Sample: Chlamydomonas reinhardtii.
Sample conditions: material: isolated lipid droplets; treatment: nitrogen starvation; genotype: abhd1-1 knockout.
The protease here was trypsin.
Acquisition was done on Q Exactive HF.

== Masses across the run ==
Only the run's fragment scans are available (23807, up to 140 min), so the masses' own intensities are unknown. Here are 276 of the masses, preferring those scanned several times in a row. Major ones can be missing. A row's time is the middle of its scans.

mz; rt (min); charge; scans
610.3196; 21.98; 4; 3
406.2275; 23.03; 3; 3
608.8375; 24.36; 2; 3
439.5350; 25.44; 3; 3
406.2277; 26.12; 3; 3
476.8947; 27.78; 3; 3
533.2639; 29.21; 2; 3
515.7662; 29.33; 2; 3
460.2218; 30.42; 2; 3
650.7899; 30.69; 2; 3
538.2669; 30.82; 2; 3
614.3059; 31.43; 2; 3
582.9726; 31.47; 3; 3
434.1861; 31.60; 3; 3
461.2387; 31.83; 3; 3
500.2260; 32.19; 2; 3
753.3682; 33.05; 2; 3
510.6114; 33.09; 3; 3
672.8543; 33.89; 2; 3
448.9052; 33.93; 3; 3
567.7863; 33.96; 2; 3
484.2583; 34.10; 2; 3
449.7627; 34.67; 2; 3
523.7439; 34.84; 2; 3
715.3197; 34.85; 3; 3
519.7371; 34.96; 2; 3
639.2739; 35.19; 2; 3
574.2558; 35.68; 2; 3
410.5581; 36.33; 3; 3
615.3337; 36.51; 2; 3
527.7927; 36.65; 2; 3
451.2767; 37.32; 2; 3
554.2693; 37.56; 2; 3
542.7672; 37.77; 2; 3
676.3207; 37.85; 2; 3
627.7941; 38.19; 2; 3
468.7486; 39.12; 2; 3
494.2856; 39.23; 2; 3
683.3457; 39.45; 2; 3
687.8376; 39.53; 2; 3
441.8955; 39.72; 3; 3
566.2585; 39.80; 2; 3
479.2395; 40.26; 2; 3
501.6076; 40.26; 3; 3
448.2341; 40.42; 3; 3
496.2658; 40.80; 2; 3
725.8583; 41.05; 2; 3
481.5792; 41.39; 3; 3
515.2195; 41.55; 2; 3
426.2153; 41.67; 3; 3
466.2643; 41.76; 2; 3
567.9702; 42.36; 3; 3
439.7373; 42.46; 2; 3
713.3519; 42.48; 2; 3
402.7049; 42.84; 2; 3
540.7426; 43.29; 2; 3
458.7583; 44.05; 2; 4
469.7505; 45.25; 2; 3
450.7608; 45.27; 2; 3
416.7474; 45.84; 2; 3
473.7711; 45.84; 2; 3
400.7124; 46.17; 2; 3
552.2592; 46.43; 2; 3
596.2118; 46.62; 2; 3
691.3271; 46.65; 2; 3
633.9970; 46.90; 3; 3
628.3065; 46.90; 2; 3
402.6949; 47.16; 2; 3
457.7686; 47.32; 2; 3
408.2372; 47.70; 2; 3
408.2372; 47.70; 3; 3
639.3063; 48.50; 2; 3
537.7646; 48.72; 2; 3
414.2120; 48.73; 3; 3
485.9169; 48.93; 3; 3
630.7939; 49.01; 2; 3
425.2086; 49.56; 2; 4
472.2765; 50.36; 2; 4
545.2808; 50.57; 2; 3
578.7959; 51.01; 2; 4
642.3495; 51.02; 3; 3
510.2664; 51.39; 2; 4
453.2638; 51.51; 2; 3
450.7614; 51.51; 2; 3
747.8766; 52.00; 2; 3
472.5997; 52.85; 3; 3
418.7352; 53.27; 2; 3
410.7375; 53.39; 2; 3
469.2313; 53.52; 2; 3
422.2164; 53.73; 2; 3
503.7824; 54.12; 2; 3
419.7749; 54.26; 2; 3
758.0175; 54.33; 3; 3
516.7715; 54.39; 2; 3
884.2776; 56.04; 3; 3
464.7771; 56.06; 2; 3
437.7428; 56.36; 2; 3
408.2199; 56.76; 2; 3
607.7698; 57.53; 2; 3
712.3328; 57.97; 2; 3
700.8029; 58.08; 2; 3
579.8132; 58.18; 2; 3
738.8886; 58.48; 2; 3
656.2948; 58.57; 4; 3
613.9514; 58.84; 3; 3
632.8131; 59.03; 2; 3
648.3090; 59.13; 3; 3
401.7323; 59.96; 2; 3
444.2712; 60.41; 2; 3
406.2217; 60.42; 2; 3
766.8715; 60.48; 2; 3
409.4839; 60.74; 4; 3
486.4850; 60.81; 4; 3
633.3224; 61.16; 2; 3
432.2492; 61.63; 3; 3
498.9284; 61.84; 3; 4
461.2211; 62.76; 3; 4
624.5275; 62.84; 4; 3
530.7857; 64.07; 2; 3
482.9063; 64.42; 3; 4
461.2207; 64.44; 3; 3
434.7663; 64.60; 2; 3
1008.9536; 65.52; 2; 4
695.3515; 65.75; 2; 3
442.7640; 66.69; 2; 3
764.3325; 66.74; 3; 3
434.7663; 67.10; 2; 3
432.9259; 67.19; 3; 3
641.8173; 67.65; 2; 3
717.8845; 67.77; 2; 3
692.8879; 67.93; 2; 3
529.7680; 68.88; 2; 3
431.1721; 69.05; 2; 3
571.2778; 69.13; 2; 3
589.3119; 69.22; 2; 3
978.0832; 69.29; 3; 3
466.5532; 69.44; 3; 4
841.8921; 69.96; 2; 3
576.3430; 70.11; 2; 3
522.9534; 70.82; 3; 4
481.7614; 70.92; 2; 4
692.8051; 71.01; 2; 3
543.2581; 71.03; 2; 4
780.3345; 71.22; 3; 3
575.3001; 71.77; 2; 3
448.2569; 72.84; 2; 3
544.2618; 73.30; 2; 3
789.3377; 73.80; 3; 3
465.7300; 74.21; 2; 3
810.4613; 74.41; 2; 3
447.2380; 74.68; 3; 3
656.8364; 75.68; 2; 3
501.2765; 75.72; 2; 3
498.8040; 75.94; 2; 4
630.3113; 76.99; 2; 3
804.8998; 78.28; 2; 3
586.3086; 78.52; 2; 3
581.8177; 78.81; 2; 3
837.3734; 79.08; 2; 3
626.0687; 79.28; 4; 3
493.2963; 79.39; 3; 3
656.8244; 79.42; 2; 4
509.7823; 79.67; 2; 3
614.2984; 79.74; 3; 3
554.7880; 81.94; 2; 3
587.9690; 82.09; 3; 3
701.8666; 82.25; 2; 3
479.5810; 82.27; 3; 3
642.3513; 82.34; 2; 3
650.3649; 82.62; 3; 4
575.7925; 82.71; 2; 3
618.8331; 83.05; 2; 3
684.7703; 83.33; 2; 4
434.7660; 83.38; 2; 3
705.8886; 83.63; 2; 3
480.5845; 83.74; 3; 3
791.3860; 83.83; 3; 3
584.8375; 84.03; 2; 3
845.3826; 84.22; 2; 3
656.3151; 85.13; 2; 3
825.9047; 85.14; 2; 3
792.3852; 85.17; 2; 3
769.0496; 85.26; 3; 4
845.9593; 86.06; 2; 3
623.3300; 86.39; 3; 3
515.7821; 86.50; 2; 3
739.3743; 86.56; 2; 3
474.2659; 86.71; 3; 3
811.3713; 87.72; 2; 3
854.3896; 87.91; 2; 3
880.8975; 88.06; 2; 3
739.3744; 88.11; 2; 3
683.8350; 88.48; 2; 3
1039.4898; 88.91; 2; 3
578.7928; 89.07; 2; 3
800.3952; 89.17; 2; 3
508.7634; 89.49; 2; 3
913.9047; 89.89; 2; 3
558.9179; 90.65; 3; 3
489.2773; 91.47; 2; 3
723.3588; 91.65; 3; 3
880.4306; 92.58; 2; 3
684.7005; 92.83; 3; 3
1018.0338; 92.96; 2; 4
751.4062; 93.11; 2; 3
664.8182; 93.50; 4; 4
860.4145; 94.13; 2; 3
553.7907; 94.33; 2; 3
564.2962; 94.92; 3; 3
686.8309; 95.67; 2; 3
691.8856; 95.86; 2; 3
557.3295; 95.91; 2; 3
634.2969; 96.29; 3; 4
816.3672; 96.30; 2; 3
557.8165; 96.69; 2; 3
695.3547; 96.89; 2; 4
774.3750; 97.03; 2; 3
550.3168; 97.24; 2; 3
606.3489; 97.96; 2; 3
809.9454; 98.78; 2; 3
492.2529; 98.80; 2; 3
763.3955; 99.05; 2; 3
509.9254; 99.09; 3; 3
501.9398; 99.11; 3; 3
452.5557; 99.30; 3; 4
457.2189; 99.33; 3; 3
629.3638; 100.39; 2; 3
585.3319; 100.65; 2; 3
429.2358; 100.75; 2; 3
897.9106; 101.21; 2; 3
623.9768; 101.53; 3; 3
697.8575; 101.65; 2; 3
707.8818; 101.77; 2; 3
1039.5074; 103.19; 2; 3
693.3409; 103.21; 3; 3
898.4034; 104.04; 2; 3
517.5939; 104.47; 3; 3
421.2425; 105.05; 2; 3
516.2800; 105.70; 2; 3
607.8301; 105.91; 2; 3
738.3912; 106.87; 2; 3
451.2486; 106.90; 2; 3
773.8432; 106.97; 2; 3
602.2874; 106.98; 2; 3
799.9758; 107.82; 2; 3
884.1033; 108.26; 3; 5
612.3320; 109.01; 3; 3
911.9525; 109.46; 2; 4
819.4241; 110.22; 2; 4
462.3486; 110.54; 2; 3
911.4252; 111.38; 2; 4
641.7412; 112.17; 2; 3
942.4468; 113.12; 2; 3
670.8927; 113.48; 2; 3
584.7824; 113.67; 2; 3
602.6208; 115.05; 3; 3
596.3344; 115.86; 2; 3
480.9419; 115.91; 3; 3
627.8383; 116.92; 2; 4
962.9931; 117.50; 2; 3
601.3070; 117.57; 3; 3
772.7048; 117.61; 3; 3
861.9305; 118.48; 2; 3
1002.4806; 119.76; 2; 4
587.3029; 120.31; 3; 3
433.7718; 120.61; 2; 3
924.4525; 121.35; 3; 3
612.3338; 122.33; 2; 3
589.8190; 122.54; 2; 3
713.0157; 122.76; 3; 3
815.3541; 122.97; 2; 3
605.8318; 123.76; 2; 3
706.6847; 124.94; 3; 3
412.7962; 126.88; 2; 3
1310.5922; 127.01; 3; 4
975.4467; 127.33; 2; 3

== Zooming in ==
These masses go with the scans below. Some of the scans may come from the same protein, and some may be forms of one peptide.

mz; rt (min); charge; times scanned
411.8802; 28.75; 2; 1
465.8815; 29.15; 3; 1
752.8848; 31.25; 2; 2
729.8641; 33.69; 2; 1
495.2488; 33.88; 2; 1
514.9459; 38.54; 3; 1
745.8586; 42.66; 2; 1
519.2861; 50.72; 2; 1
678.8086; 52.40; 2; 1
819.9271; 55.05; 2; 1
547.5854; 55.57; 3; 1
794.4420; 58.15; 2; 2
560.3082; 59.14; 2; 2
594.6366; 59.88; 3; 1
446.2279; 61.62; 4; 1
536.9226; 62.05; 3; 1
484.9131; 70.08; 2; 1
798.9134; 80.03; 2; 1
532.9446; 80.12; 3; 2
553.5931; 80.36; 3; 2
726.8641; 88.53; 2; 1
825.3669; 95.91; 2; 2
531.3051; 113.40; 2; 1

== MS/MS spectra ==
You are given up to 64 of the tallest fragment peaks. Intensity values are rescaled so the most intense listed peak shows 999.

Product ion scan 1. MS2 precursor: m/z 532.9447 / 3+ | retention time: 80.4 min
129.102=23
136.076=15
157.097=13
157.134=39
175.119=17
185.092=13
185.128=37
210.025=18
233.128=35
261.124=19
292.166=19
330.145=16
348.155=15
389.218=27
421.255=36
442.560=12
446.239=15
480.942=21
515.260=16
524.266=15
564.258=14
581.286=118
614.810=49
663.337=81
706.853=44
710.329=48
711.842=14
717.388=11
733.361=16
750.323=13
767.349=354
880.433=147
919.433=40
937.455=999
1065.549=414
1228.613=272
Possible peptides:
1. LASPYKGIGEC(+57.02)FVR (0.99)
From: ADP,ATP carrier protein (ABT, P27080)
Interpreted peaks:
175.119 y1
421.255 y3
581.286 y4
710.329 y5
767.349 y6
880.433 y7
937.455 y8
1065.549 y9
1228.613 y10
614.810 y10²⁺
663.337 y11²⁺
442.560 y11³⁺
706.853 y12²⁺
185.128 b2
717.388 b7
564.258 y4-NH3
750.323 y6-NH3
733.361 y13-H2O²⁺
157.134 a2
157.097 int SP-CO
185.092 int SP
233.128 int PY-CO
261.124 int PY
292.166 int YK
330.145 int SPY-H2O
348.155 int SPY
389.218 int PYK
446.239 int PYKG
136.076 imm. Y

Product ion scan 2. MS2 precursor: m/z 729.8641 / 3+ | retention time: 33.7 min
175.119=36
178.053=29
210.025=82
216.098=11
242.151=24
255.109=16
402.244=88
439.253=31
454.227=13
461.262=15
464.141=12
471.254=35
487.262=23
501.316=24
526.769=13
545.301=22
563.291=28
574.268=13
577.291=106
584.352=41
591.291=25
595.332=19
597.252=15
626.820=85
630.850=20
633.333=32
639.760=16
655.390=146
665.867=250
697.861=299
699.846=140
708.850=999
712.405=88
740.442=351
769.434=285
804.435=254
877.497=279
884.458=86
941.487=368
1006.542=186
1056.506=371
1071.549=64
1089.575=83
Possible peptides: unknown

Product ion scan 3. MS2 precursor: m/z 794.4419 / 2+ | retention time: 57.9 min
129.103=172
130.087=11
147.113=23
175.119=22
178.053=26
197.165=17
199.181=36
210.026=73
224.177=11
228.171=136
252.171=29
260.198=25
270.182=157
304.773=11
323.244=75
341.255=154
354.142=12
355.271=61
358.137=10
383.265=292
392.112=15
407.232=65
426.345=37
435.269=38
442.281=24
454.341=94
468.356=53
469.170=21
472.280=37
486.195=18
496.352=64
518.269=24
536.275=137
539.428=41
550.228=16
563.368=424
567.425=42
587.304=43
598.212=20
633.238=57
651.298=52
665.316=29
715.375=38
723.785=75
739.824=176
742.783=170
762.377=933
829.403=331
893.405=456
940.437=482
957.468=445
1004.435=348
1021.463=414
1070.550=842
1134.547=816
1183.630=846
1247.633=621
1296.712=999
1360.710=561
Possible peptides:
1. VKLLIQNQDEM(+15.99)IK (0.99)
From: ADP,ATP carrier protein (ABT, P27080)
Interpreted peaks:
147.113 y1
260.198 y2
407.232 y3
536.275 y4
651.298 y5
893.405 y7
1021.463 y8
1134.547 y9
1247.633 y10
1360.710 y11
228.171 b2
341.255 b3
454.341 b4
567.425 b5
129.103 y1-H2O
130.087 y1-NH3
472.280 y4-CH4SO
518.269 y4-H2O
587.304 y5-CH4SO
829.403 y7-CH4SO
957.468 y8-CH4SO
1004.435 y8-NH3
1070.550 y9-CH4SO
1183.630 y10-CH4SO
1296.712 y11-CH4SO
323.244 b3-H2O
426.345 a4
539.428 a5
355.271 int KLL
358.137 int NQD
392.112 int DEM(+15.99)
468.356 int KLLI
486.195 int QNQD

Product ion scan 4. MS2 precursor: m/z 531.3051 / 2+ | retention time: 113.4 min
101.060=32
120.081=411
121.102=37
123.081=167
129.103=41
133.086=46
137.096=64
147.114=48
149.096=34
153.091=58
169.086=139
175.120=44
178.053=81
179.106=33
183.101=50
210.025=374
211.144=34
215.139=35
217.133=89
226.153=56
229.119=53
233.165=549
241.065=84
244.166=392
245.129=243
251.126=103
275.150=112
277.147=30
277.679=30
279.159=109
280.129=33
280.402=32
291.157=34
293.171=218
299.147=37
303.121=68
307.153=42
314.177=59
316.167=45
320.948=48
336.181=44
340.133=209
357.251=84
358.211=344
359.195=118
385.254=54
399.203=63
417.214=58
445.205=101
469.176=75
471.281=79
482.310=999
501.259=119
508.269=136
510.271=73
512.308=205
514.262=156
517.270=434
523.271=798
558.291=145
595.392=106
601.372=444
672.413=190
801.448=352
Possible peptides:
1. FLEAPFLPK (0.99)
From: Bacterial surface antigen (D15) domain-containing protein (CHLRE_03g175200v5, A8IE32)
Interpreted peaks:
147.114 y1
244.166 y2
357.251 y3
601.372 y5
672.413 y6
801.448 y7
558.291 b5
129.103 y1-H2O
226.153 y2-H2O
233.165 a2
316.167 int APF
358.211 int PFL
120.081 imm. F

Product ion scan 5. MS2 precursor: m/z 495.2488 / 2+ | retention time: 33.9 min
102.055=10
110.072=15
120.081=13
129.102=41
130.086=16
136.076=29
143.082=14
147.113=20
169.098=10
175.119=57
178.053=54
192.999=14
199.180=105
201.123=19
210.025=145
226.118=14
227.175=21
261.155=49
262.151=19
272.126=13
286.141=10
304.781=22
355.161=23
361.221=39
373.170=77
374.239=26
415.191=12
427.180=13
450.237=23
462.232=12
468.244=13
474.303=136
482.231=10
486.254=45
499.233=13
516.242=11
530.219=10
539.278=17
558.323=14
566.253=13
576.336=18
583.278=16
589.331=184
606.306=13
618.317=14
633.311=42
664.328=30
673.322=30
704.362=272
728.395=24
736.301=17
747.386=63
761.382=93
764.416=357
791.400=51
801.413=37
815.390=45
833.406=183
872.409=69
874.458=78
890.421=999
Possible peptides:
1. VGEDDLVSR (0.99)
From: Cytidyltransferase-like domain-containing protein (CHLRE_06g278116v5, A0A2K3DNV8)
Interpreted peaks:
175.119 y1
262.151 y2
361.221 y3
474.303 y4
589.331 y5
704.362 y6
833.406 y7
890.421 y8
286.141 b3
815.390 b8
872.409 y8-H2O
129.102 a2
102.055 imm. E

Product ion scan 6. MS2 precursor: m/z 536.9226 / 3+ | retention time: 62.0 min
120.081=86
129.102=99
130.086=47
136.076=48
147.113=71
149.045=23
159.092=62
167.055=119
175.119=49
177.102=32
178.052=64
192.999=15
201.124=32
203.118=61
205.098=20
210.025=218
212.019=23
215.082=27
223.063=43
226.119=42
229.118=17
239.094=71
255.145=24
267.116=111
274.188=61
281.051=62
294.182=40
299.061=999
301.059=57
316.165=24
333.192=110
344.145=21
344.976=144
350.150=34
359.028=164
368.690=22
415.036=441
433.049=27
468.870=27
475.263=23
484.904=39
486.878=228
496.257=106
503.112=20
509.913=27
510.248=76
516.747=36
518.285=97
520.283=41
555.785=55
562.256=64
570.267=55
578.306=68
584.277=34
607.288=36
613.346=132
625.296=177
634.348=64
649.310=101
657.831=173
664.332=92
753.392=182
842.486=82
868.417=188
Possible peptides:
1. M(+15.99)FGFNKDKEYWK (0.99)
From: ADP,ATP carrier protein (ABT, P27080)
Interpreted peaks:
147.113 y1
333.192 y2
496.257 y3
625.296 y4
753.392 y5
868.417 y6
555.785 y8²⁺
657.831 y10²⁺
129.102 y1-H2O
130.086 y1-NH3
316.165 y2-NH3
607.288 y4-H2O
368.690 y5-NH3²⁺
649.310 y10-NH3²⁺
267.116 a2
120.081 imm. F
136.076 imm. Y
159.092 imm. W

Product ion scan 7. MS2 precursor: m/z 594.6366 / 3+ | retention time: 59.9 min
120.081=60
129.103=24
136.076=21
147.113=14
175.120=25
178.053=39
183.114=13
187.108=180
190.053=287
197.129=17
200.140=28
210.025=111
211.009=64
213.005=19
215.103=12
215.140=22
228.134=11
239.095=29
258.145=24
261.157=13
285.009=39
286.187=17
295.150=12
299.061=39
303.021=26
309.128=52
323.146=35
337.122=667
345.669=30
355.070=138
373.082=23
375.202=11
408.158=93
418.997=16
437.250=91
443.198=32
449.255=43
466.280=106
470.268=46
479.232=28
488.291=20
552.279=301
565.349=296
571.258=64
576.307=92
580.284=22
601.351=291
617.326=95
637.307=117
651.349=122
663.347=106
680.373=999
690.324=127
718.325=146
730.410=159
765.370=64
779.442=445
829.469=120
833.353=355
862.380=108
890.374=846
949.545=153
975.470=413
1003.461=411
Possible peptides:
1. GGGDRQFN(+0.98)GLVDVYRK (0.99)
From: ADP,ATP carrier protein (ABT, P27080)
Interpreted peaks:
147.113 y1
466.280 y3
565.349 y4
680.373 y5
779.442 y6
949.545 y8
443.198 b5
571.258 b6
718.325 b7
833.353 b8
890.374 b9
1003.461 b10
129.103 y1-H2O
286.187 y2-NH3
449.255 y3-NH3
663.347 y5-NH3
862.380 a9
975.470 a10
187.108 int VD-CO
215.103 int VD
120.081 imm. F
136.076 imm. Y

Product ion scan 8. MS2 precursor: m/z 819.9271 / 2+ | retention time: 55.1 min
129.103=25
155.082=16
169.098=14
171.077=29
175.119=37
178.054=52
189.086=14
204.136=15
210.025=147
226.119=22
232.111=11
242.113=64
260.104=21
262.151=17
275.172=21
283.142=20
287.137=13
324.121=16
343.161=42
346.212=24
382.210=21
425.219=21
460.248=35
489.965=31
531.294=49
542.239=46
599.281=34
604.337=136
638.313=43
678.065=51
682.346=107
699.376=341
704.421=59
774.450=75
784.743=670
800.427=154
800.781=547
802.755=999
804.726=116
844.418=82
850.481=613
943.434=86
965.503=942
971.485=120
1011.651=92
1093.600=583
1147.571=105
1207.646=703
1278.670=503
Possible peptides:
1. STATANKDFVNTLTR (0.99)
From: Dolichyl-diphosphooligosaccharide--protein glycosyltransferase 48 kDa subunit (CHLRE_14g614100v5, A0A2K3CXI7)
Interpreted peaks:
175.119 y1
604.337 y5
850.481 y7
965.503 y8
1093.600 y9
1207.646 y10
1278.670 y11
189.086 b2
682.346 b13²⁺
171.077 b2-H2O
242.113 b3-H2O
343.161 b4-H2O
287.137 int TAN

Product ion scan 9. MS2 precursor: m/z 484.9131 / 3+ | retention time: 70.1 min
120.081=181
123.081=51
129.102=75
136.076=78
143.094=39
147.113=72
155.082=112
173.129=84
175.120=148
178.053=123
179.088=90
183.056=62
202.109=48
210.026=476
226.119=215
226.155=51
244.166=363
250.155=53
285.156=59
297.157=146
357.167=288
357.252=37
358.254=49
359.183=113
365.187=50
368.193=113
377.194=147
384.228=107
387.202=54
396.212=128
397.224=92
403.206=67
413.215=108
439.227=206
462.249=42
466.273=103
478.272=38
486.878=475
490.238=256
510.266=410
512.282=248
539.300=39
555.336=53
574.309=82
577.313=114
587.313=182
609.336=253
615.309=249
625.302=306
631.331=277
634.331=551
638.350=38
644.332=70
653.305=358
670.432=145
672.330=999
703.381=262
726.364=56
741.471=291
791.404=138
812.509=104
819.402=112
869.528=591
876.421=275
Possible peptides:
1. TVREEGFGSLW(+15.99)R (0.90)
From: ADP,ATP carrier protein (ABT, P27080)
Interpreted peaks:
175.120 y1
377.194 y2
577.313 y4
634.331 y5
615.309 b5
672.330 b6
819.402 b7
876.421 b8
359.183 y2-H2O
173.129 a2
587.313 a5
644.332 a6
791.404 a7
120.081 imm. F

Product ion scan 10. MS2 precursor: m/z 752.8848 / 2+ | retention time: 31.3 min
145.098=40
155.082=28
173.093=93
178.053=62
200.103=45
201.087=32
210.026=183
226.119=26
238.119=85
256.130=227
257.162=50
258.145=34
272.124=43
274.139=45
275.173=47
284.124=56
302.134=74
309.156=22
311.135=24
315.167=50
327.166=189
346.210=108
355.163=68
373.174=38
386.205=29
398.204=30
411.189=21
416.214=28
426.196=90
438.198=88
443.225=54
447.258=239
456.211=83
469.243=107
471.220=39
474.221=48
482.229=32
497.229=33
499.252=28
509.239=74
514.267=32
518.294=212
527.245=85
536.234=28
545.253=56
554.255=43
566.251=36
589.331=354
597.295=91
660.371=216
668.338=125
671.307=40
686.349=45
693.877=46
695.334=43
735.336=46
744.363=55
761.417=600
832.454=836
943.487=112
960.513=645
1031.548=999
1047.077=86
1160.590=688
Possible peptides:
1. ATTAEAQATAAATAQK (0.99)
From: Uncharacterized protein (CHLRE_17g707900v5, A8IR98)
Interpreted peaks:
275.173 y2
346.210 y3
447.258 y4
518.294 y5
589.331 y6
660.371 y7
761.417 y8
832.454 y9
960.513 y10
1031.548 y11
1160.590 y12
173.093 b2
274.139 b3
474.221 b5
545.253 b6
257.162 y2-H2O
258.145 y2-NH3
943.487 y10-NH3
155.082 b2-H2O
256.130 b3-H2O
327.166 b4-H2O
456.211 b5-H2O
527.245 b6-H2O
145.098 a2
200.103 int AQ
201.087 int AE
272.124 int AEA
284.124 int TAE-H2O
302.134 int TAE
315.167 int ATAA
373.174 int TAEA

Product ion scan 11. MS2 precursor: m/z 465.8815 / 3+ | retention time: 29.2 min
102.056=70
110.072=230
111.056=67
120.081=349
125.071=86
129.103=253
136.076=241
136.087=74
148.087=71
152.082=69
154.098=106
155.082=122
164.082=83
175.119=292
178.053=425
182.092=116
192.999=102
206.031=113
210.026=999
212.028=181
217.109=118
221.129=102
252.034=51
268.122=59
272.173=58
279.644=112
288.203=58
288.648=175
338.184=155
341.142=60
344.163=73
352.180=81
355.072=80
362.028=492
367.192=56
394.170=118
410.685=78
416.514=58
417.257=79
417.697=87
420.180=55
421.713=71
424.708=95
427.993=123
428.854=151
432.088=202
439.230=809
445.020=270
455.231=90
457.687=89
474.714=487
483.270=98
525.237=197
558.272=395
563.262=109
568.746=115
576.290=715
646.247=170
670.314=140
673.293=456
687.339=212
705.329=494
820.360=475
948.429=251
Possible peptides:
1. QAFTGADEHTYR (0.99)
From: Nuclear envelope membrane protein (CHLRE_17g707750v5, A8IRA1)
Interpreted peaks:
175.119 y1
338.184 y2
439.230 y3
576.290 y4
288.648 y4²⁺
705.329 y5
410.685 y6²⁺
948.429 y8
474.714 y8²⁺
525.237 y9²⁺
820.360 b8
279.644 y4-H2O²⁺
344.163 y5-H2O²⁺
182.092 b2-H2O
558.272 b6-H2O
673.293 b7-H2O
102.056 imm. E
110.072 imm. H
120.081 imm. F
136.076 imm. Y

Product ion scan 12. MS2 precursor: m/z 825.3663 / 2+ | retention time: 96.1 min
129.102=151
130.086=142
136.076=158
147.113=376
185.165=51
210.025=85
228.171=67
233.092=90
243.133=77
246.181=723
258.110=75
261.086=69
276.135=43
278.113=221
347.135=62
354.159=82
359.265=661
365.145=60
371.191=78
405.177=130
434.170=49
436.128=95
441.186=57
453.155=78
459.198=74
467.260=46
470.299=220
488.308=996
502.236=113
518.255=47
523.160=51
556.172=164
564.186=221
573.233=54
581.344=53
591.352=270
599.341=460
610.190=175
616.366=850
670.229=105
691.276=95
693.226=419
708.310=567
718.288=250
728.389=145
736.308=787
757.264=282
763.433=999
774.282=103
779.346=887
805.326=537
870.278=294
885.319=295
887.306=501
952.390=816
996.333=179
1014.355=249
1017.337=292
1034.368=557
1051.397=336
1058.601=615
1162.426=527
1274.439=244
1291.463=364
Possible peptides:
1. YNSSFHC(+47.98)FQEIVK (0.90)
From: ADP,ATP carrier protein (ABT, P27080)
Interpreted peaks:
147.113 y1
246.181 y2
359.265 y3
488.308 y4
616.366 y5
763.433 y6
278.113 b2
365.145 b3
736.308 b6
887.306 b7
1034.368 b8
1162.426 b9
1291.463 b10
129.102 y1-H2O
130.086 y1-NH3
228.171 y2-H2O
470.299 y4-H2O
599.341 y5-NH3
261.086 b2-NH3
347.135 b3-H2O
434.170 b4-H2O
718.288 b6-H2O
870.278 b7-NH3
1017.337 b8-NH3
1274.439 b10-NH3
708.310 a6
243.133 int EI
258.110 int QE
276.135 int FQ
371.191 int QEI
405.177 int FQE
436.128 int FHC(+47.98)
459.198 int SSFH
523.160 int SFHC(+47.98)
556.172 int C(+47.98)FQE
564.186 int HC(+47.98)FQ
136.076 imm. Y

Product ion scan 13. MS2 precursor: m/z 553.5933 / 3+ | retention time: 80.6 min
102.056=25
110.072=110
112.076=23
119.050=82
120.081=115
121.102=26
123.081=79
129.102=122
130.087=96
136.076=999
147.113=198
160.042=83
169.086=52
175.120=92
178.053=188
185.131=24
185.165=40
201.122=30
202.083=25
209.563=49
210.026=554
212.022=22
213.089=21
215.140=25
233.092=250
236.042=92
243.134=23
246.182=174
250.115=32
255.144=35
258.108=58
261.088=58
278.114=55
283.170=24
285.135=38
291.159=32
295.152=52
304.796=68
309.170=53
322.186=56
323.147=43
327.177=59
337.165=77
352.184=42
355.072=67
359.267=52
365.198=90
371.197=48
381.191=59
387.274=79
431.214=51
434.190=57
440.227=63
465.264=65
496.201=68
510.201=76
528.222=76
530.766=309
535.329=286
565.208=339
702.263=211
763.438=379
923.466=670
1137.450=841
Against scan 12, this peptide measures about 9.04 Da heavier. The peaks in common include scan 12's b2, y1, y2, y3 and y6.
Possible peptides:
1. YNSSFHC(+57.02)FQEIVK (0.99)
From: ADP,ATP carrier protein (ABT, P27080)
Interpreted peaks:
147.113 y1
246.182 y2
359.267 y3
763.438 y6
923.466 y7
530.766 y8²⁺
278.114 b2
129.102 y1-H2O
130.087 y1-NH3
261.088 b2-NH3
565.208 int C(+57.02)FQE
102.056 imm. E
110.072 imm. H
120.081 imm. F
136.076 imm. Y

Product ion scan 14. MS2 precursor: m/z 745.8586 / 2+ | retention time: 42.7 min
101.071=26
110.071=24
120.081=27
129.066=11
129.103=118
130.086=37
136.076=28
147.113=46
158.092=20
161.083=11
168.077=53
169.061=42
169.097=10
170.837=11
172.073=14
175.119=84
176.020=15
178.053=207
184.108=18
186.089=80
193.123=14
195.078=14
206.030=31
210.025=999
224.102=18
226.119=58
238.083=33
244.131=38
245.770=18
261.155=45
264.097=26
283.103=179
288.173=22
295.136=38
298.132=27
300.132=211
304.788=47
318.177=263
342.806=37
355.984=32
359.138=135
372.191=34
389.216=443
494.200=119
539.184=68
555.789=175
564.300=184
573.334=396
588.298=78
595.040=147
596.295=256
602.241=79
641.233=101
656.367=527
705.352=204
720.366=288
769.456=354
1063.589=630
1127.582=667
Possible peptides:
1. QGNPNM(+15.99)IM(+15.99)ALAGNK (0.99)
From: Uncharacterized protein (CHLRE_12g517400v5, A8J6A0)
Interpreted peaks:
147.113 y1
261.155 y2
318.177 y3
389.216 y4
573.334 y6
720.366 y7
596.295 y11²⁺
186.089 b2
300.132 b3
129.103 y1-H2O
130.086 y1-NH3
244.131 y2-NH3
372.191 y4-NH3
769.456 y8-CH4SO
1127.582 y11-CH4SO
564.300 y11-CH4SO²⁺
168.077 b2-H2O
169.061 b2-NH3
283.103 b3-NH3
494.200 b5-NH3
641.233 b6-NH3
101.071 a1
158.092 a2
359.138 int PNM(+15.99)

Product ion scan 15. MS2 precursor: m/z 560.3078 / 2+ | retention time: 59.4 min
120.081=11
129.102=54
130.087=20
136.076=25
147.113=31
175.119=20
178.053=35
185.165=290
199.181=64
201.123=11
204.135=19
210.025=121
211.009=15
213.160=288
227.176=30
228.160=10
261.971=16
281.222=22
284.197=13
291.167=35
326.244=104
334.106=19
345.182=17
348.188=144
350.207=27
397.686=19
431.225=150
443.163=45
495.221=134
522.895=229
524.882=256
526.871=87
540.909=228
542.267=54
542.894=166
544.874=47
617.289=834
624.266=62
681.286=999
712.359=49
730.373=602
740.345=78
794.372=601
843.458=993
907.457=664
Possible peptides:
1. LVLLGEM(+15.99)GSGK (0.99)
From: Uncharacterized protein (CHLRE_12g517400v5, A8J6A0)
Interpreted peaks:
147.113 y1
204.135 y2
291.167 y3
348.188 y4
495.221 y5
624.266 y6
681.286 y7
794.372 y8
397.686 y8²⁺
907.457 y9
213.160 b2
326.244 b3
129.102 y1-H2O
130.087 y1-NH3
431.225 y5-CH4SO
617.289 y7-CH4SO
730.373 y8-CH4SO
843.458 y9-CH4SO
185.165 a2
199.181 int LL-CO
227.176 int LL
284.197 int LLG
334.106 int GEM(+15.99)

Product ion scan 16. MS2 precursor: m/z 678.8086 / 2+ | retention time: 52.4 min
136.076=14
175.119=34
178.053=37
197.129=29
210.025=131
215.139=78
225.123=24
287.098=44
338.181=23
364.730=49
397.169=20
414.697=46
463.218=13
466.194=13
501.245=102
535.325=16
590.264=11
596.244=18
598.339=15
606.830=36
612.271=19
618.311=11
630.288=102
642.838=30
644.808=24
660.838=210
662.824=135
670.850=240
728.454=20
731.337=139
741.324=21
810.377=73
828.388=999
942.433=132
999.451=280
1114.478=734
Possible peptides:
1. ELN(+0.98)GNPTEYYR (0.90)
From: Bacterial surface antigen (D15) domain-containing protein (CHLRE_03g175200v5, A8IE32)
Interpreted peaks:
175.119 y1
338.181 y2
501.245 y3
630.288 y4
731.337 y5
828.388 y6
414.697 y6²⁺
942.433 y7
999.451 y8
1114.478 y9
612.271 y4-H2O
810.377 y6-H2O
225.123 b2-H2O
397.169 b4-H2O
215.139 a2
287.098 int N(+0.98)GN
136.076 imm. Y

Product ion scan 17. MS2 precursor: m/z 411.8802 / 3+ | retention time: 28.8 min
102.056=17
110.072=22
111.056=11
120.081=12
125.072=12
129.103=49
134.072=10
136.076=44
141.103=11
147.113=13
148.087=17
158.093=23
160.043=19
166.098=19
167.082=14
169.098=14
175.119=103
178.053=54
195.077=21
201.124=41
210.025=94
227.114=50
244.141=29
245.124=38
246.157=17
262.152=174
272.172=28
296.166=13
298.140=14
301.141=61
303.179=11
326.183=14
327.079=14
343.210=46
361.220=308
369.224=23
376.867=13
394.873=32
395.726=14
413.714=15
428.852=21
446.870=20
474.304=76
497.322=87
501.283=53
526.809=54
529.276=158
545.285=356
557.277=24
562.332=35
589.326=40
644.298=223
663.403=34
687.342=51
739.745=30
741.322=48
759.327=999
Possible peptides:
1. SRVGEDDLVSR via the M+1 peak (0.99)
From: Cytidyltransferase-like domain-containing protein (CHLRE_06g278116v5, A0A2K3DNV8)
Interpreted peaks:
175.119 y1
262.152 y2
361.220 y3
474.304 y4
589.326 y5
244.141 b2
343.210 b3
529.276 b5
644.298 b6
759.327 b7
158.093 y1-NH3
245.124 y2-NH3
227.114 b2-NH3
326.183 b3-NH3
741.322 b7-H2O
102.056 imm. E

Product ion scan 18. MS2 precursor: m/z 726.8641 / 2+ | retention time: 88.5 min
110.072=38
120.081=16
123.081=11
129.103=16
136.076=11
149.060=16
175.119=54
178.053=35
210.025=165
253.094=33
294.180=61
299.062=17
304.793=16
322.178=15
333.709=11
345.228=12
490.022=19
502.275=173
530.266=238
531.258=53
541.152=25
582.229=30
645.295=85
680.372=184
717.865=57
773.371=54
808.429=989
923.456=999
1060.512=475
Possible peptides:
1. (-17.03)-QPLAHDGAGTFSLR (0.90)
From: Dolichyl-diphosphooligosaccharide--protein glycosyltransferase 48 kDa subunit (CHLRE_14g614100v5, A0A2K3CXI7)
Interpreted peaks:
175.119 y1
680.372 y6
808.429 y8
923.456 y9
1060.512 y10
322.178 b3
530.266 b5
645.295 b6
294.180 a3
502.275 a5
717.865 precursor-H2O²⁺
253.094 int HD
110.072 imm. H
120.081 imm. F

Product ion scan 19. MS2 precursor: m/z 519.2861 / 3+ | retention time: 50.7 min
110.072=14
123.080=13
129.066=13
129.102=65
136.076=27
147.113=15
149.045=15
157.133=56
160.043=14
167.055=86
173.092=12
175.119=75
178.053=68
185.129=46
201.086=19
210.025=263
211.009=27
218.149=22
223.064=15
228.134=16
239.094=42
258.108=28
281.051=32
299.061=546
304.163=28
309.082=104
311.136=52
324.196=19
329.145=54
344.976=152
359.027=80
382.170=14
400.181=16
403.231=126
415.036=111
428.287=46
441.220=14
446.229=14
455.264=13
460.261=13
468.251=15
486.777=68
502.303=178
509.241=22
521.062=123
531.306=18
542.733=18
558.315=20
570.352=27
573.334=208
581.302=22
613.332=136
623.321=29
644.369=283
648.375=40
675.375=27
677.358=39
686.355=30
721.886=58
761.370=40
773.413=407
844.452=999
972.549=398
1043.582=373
Possible peptides:
1. LAEQAAKAEAAVVER (0.99)
From: Uncharacterized protein (CHLRE_17g707900v5, A8IR98)
Interpreted peaks:
175.119 y1
304.163 y2
403.231 y3
502.303 y4
573.334 y5
644.369 y6
773.413 y7
844.452 y8
972.549 y9
486.777 y9²⁺
1043.582 y10
686.355 y13²⁺
721.886 y14²⁺
185.129 b2
613.332 y12-NH3²⁺
677.358 y13-H2O²⁺
157.133 a2
173.092 int AE-CO
201.086 int AE
258.108 int EQ
311.136 int AEQ-H2O
329.145 int AEQ
400.181 int AEQA

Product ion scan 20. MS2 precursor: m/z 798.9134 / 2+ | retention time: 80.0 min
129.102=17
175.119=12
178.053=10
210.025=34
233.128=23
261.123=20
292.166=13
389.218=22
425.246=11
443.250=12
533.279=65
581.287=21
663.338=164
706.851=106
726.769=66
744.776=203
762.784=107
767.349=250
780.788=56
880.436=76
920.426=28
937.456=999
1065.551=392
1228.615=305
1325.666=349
Same neutral mass as scan 1, in a different charge state and at about the same time. The peaks in common include scan 1's y4, y6, y7, y8, y9, y10, y11²⁺ and y12²⁺.
Possible peptides:
1. LASPYKGIGEC(+57.02)FVR (0.99)
From: ADP,ATP carrier protein (ABT, P27080)
Interpreted peaks:
175.119 y1
581.287 y4
767.349 y6
880.436 y7
937.456 y8
1065.551 y9
533.279 y9²⁺
1228.615 y10
1325.666 y11
663.338 y11²⁺
706.851 y12²⁺
920.426 y8-NH3
233.128 int PY-CO
261.123 int PY
292.166 int YK
389.218 int PYK

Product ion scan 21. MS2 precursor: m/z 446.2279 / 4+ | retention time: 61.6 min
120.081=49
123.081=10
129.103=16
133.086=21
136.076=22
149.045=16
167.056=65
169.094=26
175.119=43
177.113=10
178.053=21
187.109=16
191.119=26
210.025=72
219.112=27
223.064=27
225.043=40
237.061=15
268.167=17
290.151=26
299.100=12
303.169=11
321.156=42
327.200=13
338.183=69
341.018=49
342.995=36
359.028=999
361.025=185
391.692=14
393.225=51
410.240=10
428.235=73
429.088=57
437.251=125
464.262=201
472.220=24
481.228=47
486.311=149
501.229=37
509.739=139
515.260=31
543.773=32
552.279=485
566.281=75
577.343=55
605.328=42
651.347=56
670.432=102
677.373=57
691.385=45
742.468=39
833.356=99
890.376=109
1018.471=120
Possible peptides:
1. KGGGDRQFN(+0.98)GLVDVYR (0.85)
From: ADP,ATP carrier protein (ABT, P27080)
Interpreted peaks:
175.119 y1
338.183 y2
437.251 y3
552.279 y4
651.347 y5
481.228 b9²⁺
321.156 b9³⁺
1018.471 b10
509.739 b10²⁺
566.281 b11²⁺
472.220 b9-H2O²⁺
501.229 b10-NH3²⁺
120.081 imm. F
136.076 imm. Y

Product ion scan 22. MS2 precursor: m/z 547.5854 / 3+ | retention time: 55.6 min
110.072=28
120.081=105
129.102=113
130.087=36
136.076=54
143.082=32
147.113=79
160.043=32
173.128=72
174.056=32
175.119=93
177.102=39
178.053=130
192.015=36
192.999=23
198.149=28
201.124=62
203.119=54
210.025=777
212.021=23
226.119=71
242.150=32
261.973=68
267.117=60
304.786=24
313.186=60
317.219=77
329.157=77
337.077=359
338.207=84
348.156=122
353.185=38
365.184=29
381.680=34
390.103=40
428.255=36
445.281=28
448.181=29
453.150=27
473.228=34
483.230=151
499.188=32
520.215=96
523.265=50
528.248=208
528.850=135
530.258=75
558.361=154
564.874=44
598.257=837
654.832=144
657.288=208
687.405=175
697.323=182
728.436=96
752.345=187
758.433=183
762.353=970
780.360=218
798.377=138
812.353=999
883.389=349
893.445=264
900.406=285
Possible peptides:
1. M(+15.99)FGFNKDKEYW(+31.99)K (0.40)
From: ADP,ATP carrier protein (ABT, P27080), if the peptide is right
Interpreted peaks:
147.113 y1
365.184 y2
528.248 y3
657.288 y4
900.406 y6
129.102 y1-H2O
130.087 y1-NH3
348.156 y2-NH3
883.389 y6-NH3
267.117 a2
120.081 imm. F
136.076 imm. Y

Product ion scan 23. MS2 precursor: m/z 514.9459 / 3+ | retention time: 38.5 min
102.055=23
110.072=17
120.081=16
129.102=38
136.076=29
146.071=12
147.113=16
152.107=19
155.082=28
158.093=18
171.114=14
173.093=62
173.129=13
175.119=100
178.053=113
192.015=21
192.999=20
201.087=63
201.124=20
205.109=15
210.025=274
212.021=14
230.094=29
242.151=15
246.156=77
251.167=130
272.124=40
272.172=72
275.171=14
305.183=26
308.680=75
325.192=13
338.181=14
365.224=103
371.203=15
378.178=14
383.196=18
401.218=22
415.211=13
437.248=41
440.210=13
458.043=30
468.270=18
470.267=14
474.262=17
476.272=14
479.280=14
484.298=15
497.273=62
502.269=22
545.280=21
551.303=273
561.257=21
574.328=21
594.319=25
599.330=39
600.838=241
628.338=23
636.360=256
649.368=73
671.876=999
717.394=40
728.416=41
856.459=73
Possible peptides:
1. AEAAVVERQTLEAR (0.99)
From: Uncharacterized protein (CHLRE_17g707900v5, A8IR98)
Interpreted peaks:
175.119 y1
246.156 y2
717.394 y6
437.248 y7²⁺
551.303 y9²⁺
600.838 y10²⁺
636.360 y11²⁺
671.876 y12²⁺
201.087 b2
272.124 b3
158.093 y1-NH3
856.459 y7-NH3
173.093 a2
171.114 int AV
242.151 int AAV
102.055 imm. E

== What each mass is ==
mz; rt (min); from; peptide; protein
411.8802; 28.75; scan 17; SRVGEDDLVSR via the M+1 peak; Cytidyltransferase-like domain-containing protein (A0A2K3DNV8)
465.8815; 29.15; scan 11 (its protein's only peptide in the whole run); QAFTGADEHTYR; Nuclear envelope membrane protein (A8IRA1) (rests on one peptide)
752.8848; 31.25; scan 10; ATTAEAQATAAATAQK; Uncharacterized protein (A8IR98)
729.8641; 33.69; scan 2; not assigned; -
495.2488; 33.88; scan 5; VGEDDLVSR; Cytidyltransferase-like domain-containing protein (A0A2K3DNV8)
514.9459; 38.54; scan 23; AEAAVVERQTLEAR; Uncharacterized protein (A8IR98)
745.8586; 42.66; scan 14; QGNPNM(+15.99)IM(+15.99)ALAGNK; Uncharacterized protein (A8J6A0)
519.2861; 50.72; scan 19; LAEQAAKAEAAVVER; Uncharacterized protein (A8IR98)
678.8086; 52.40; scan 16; ELN(+0.98)GNPTEYYR; Bacterial surface antigen (D15) domain-containing protein (A8IE32)
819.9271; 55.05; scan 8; STATANKDFVNTLTR; Dolichyl-diphosphooligosaccharide--protein glycosyltransferase 48 kDa subunit (A0A2K3CXI7)
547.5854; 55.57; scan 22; M(+15.99)FGFNKDKEYW(+31.99)K (only a guess); ABT, if the peptide is right
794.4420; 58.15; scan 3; VKLLIQNQDEM(+15.99)IK; ABT
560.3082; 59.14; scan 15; LVLLGEM(+15.99)GSGK; Uncharacterized protein (A8J6A0)
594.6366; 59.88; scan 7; GGGDRQFN(+0.98)GLVDVYRK; ABT
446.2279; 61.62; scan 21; KGGGDRQFN(+0.98)GLVDVYR; ABT
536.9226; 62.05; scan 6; M(+15.99)FGFNKDKEYWK; ABT
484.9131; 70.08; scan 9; TVREEGFGSLW(+15.99)R; ABT
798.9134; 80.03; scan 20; LASPYKGIGEC(+57.02)FVR; ABT
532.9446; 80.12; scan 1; LASPYKGIGEC(+57.02)FVR; ABT
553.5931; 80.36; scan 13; YNSSFHC(+57.02)FQEIVK; ABT
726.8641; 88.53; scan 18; (-17.03)-QPLAHDGAGTFSLR; Dolichyl-diphosphooligosaccharide--protein glycosyltransferase 48 kDa subunit (A0A2K3CXI7)
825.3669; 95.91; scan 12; YNSSFHC(+47.98)FQEIVK; ABT
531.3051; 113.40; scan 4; FLEAPFLPK; Bacterial surface antigen (D15) domain-containing protein (A8IE32)

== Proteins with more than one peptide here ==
- Scans 1, 3, 6, 7, 9, 12, 13, 20 and 21: 7 peptides of ADP,ATP carrier protein (ABT, P27080). These scans cover residues 32-44, 48-73, 99-110, 149-165 and 251-263 of its 308 residues. Scan 22 may belong here too.
- Scans 4 and 16: 2 peptides of Bacterial surface antigen (D15) domain-containing protein (CHLRE_03g175200v5, A8IE32). These scans cover residues 647-655 and 747-757 of its 798 residues.
- Scans 5 and 17: 2 peptides of Cytidyltransferase-like domain-containing protein (CHLRE_06g278116v5, A0A2K3DNV8). These scans cover residues 182-192 of its 480 residues.
- Scans 8 and 18: 2 peptides of Dolichyl-diphosphooligosaccharide--protein glycosyltransferase 48 kDa subunit (CHLRE_14g614100v5, A0A2K3CXI7). These scans cover residues 256-270 and 339-352 of its 424 residues.
- Scans 10, 19 and 23: 3 peptides of Uncharacterized protein (CHLRE_17g707900v5, A8IR98). These scans cover residues 111-126 and 177-197 of its 355 residues.
- Scans 14 and 15: 2 peptides of Uncharacterized protein (CHLRE_12g517400v5, A8J6A0). These scans cover residues 16-26 and 112-125 of its 202 residues.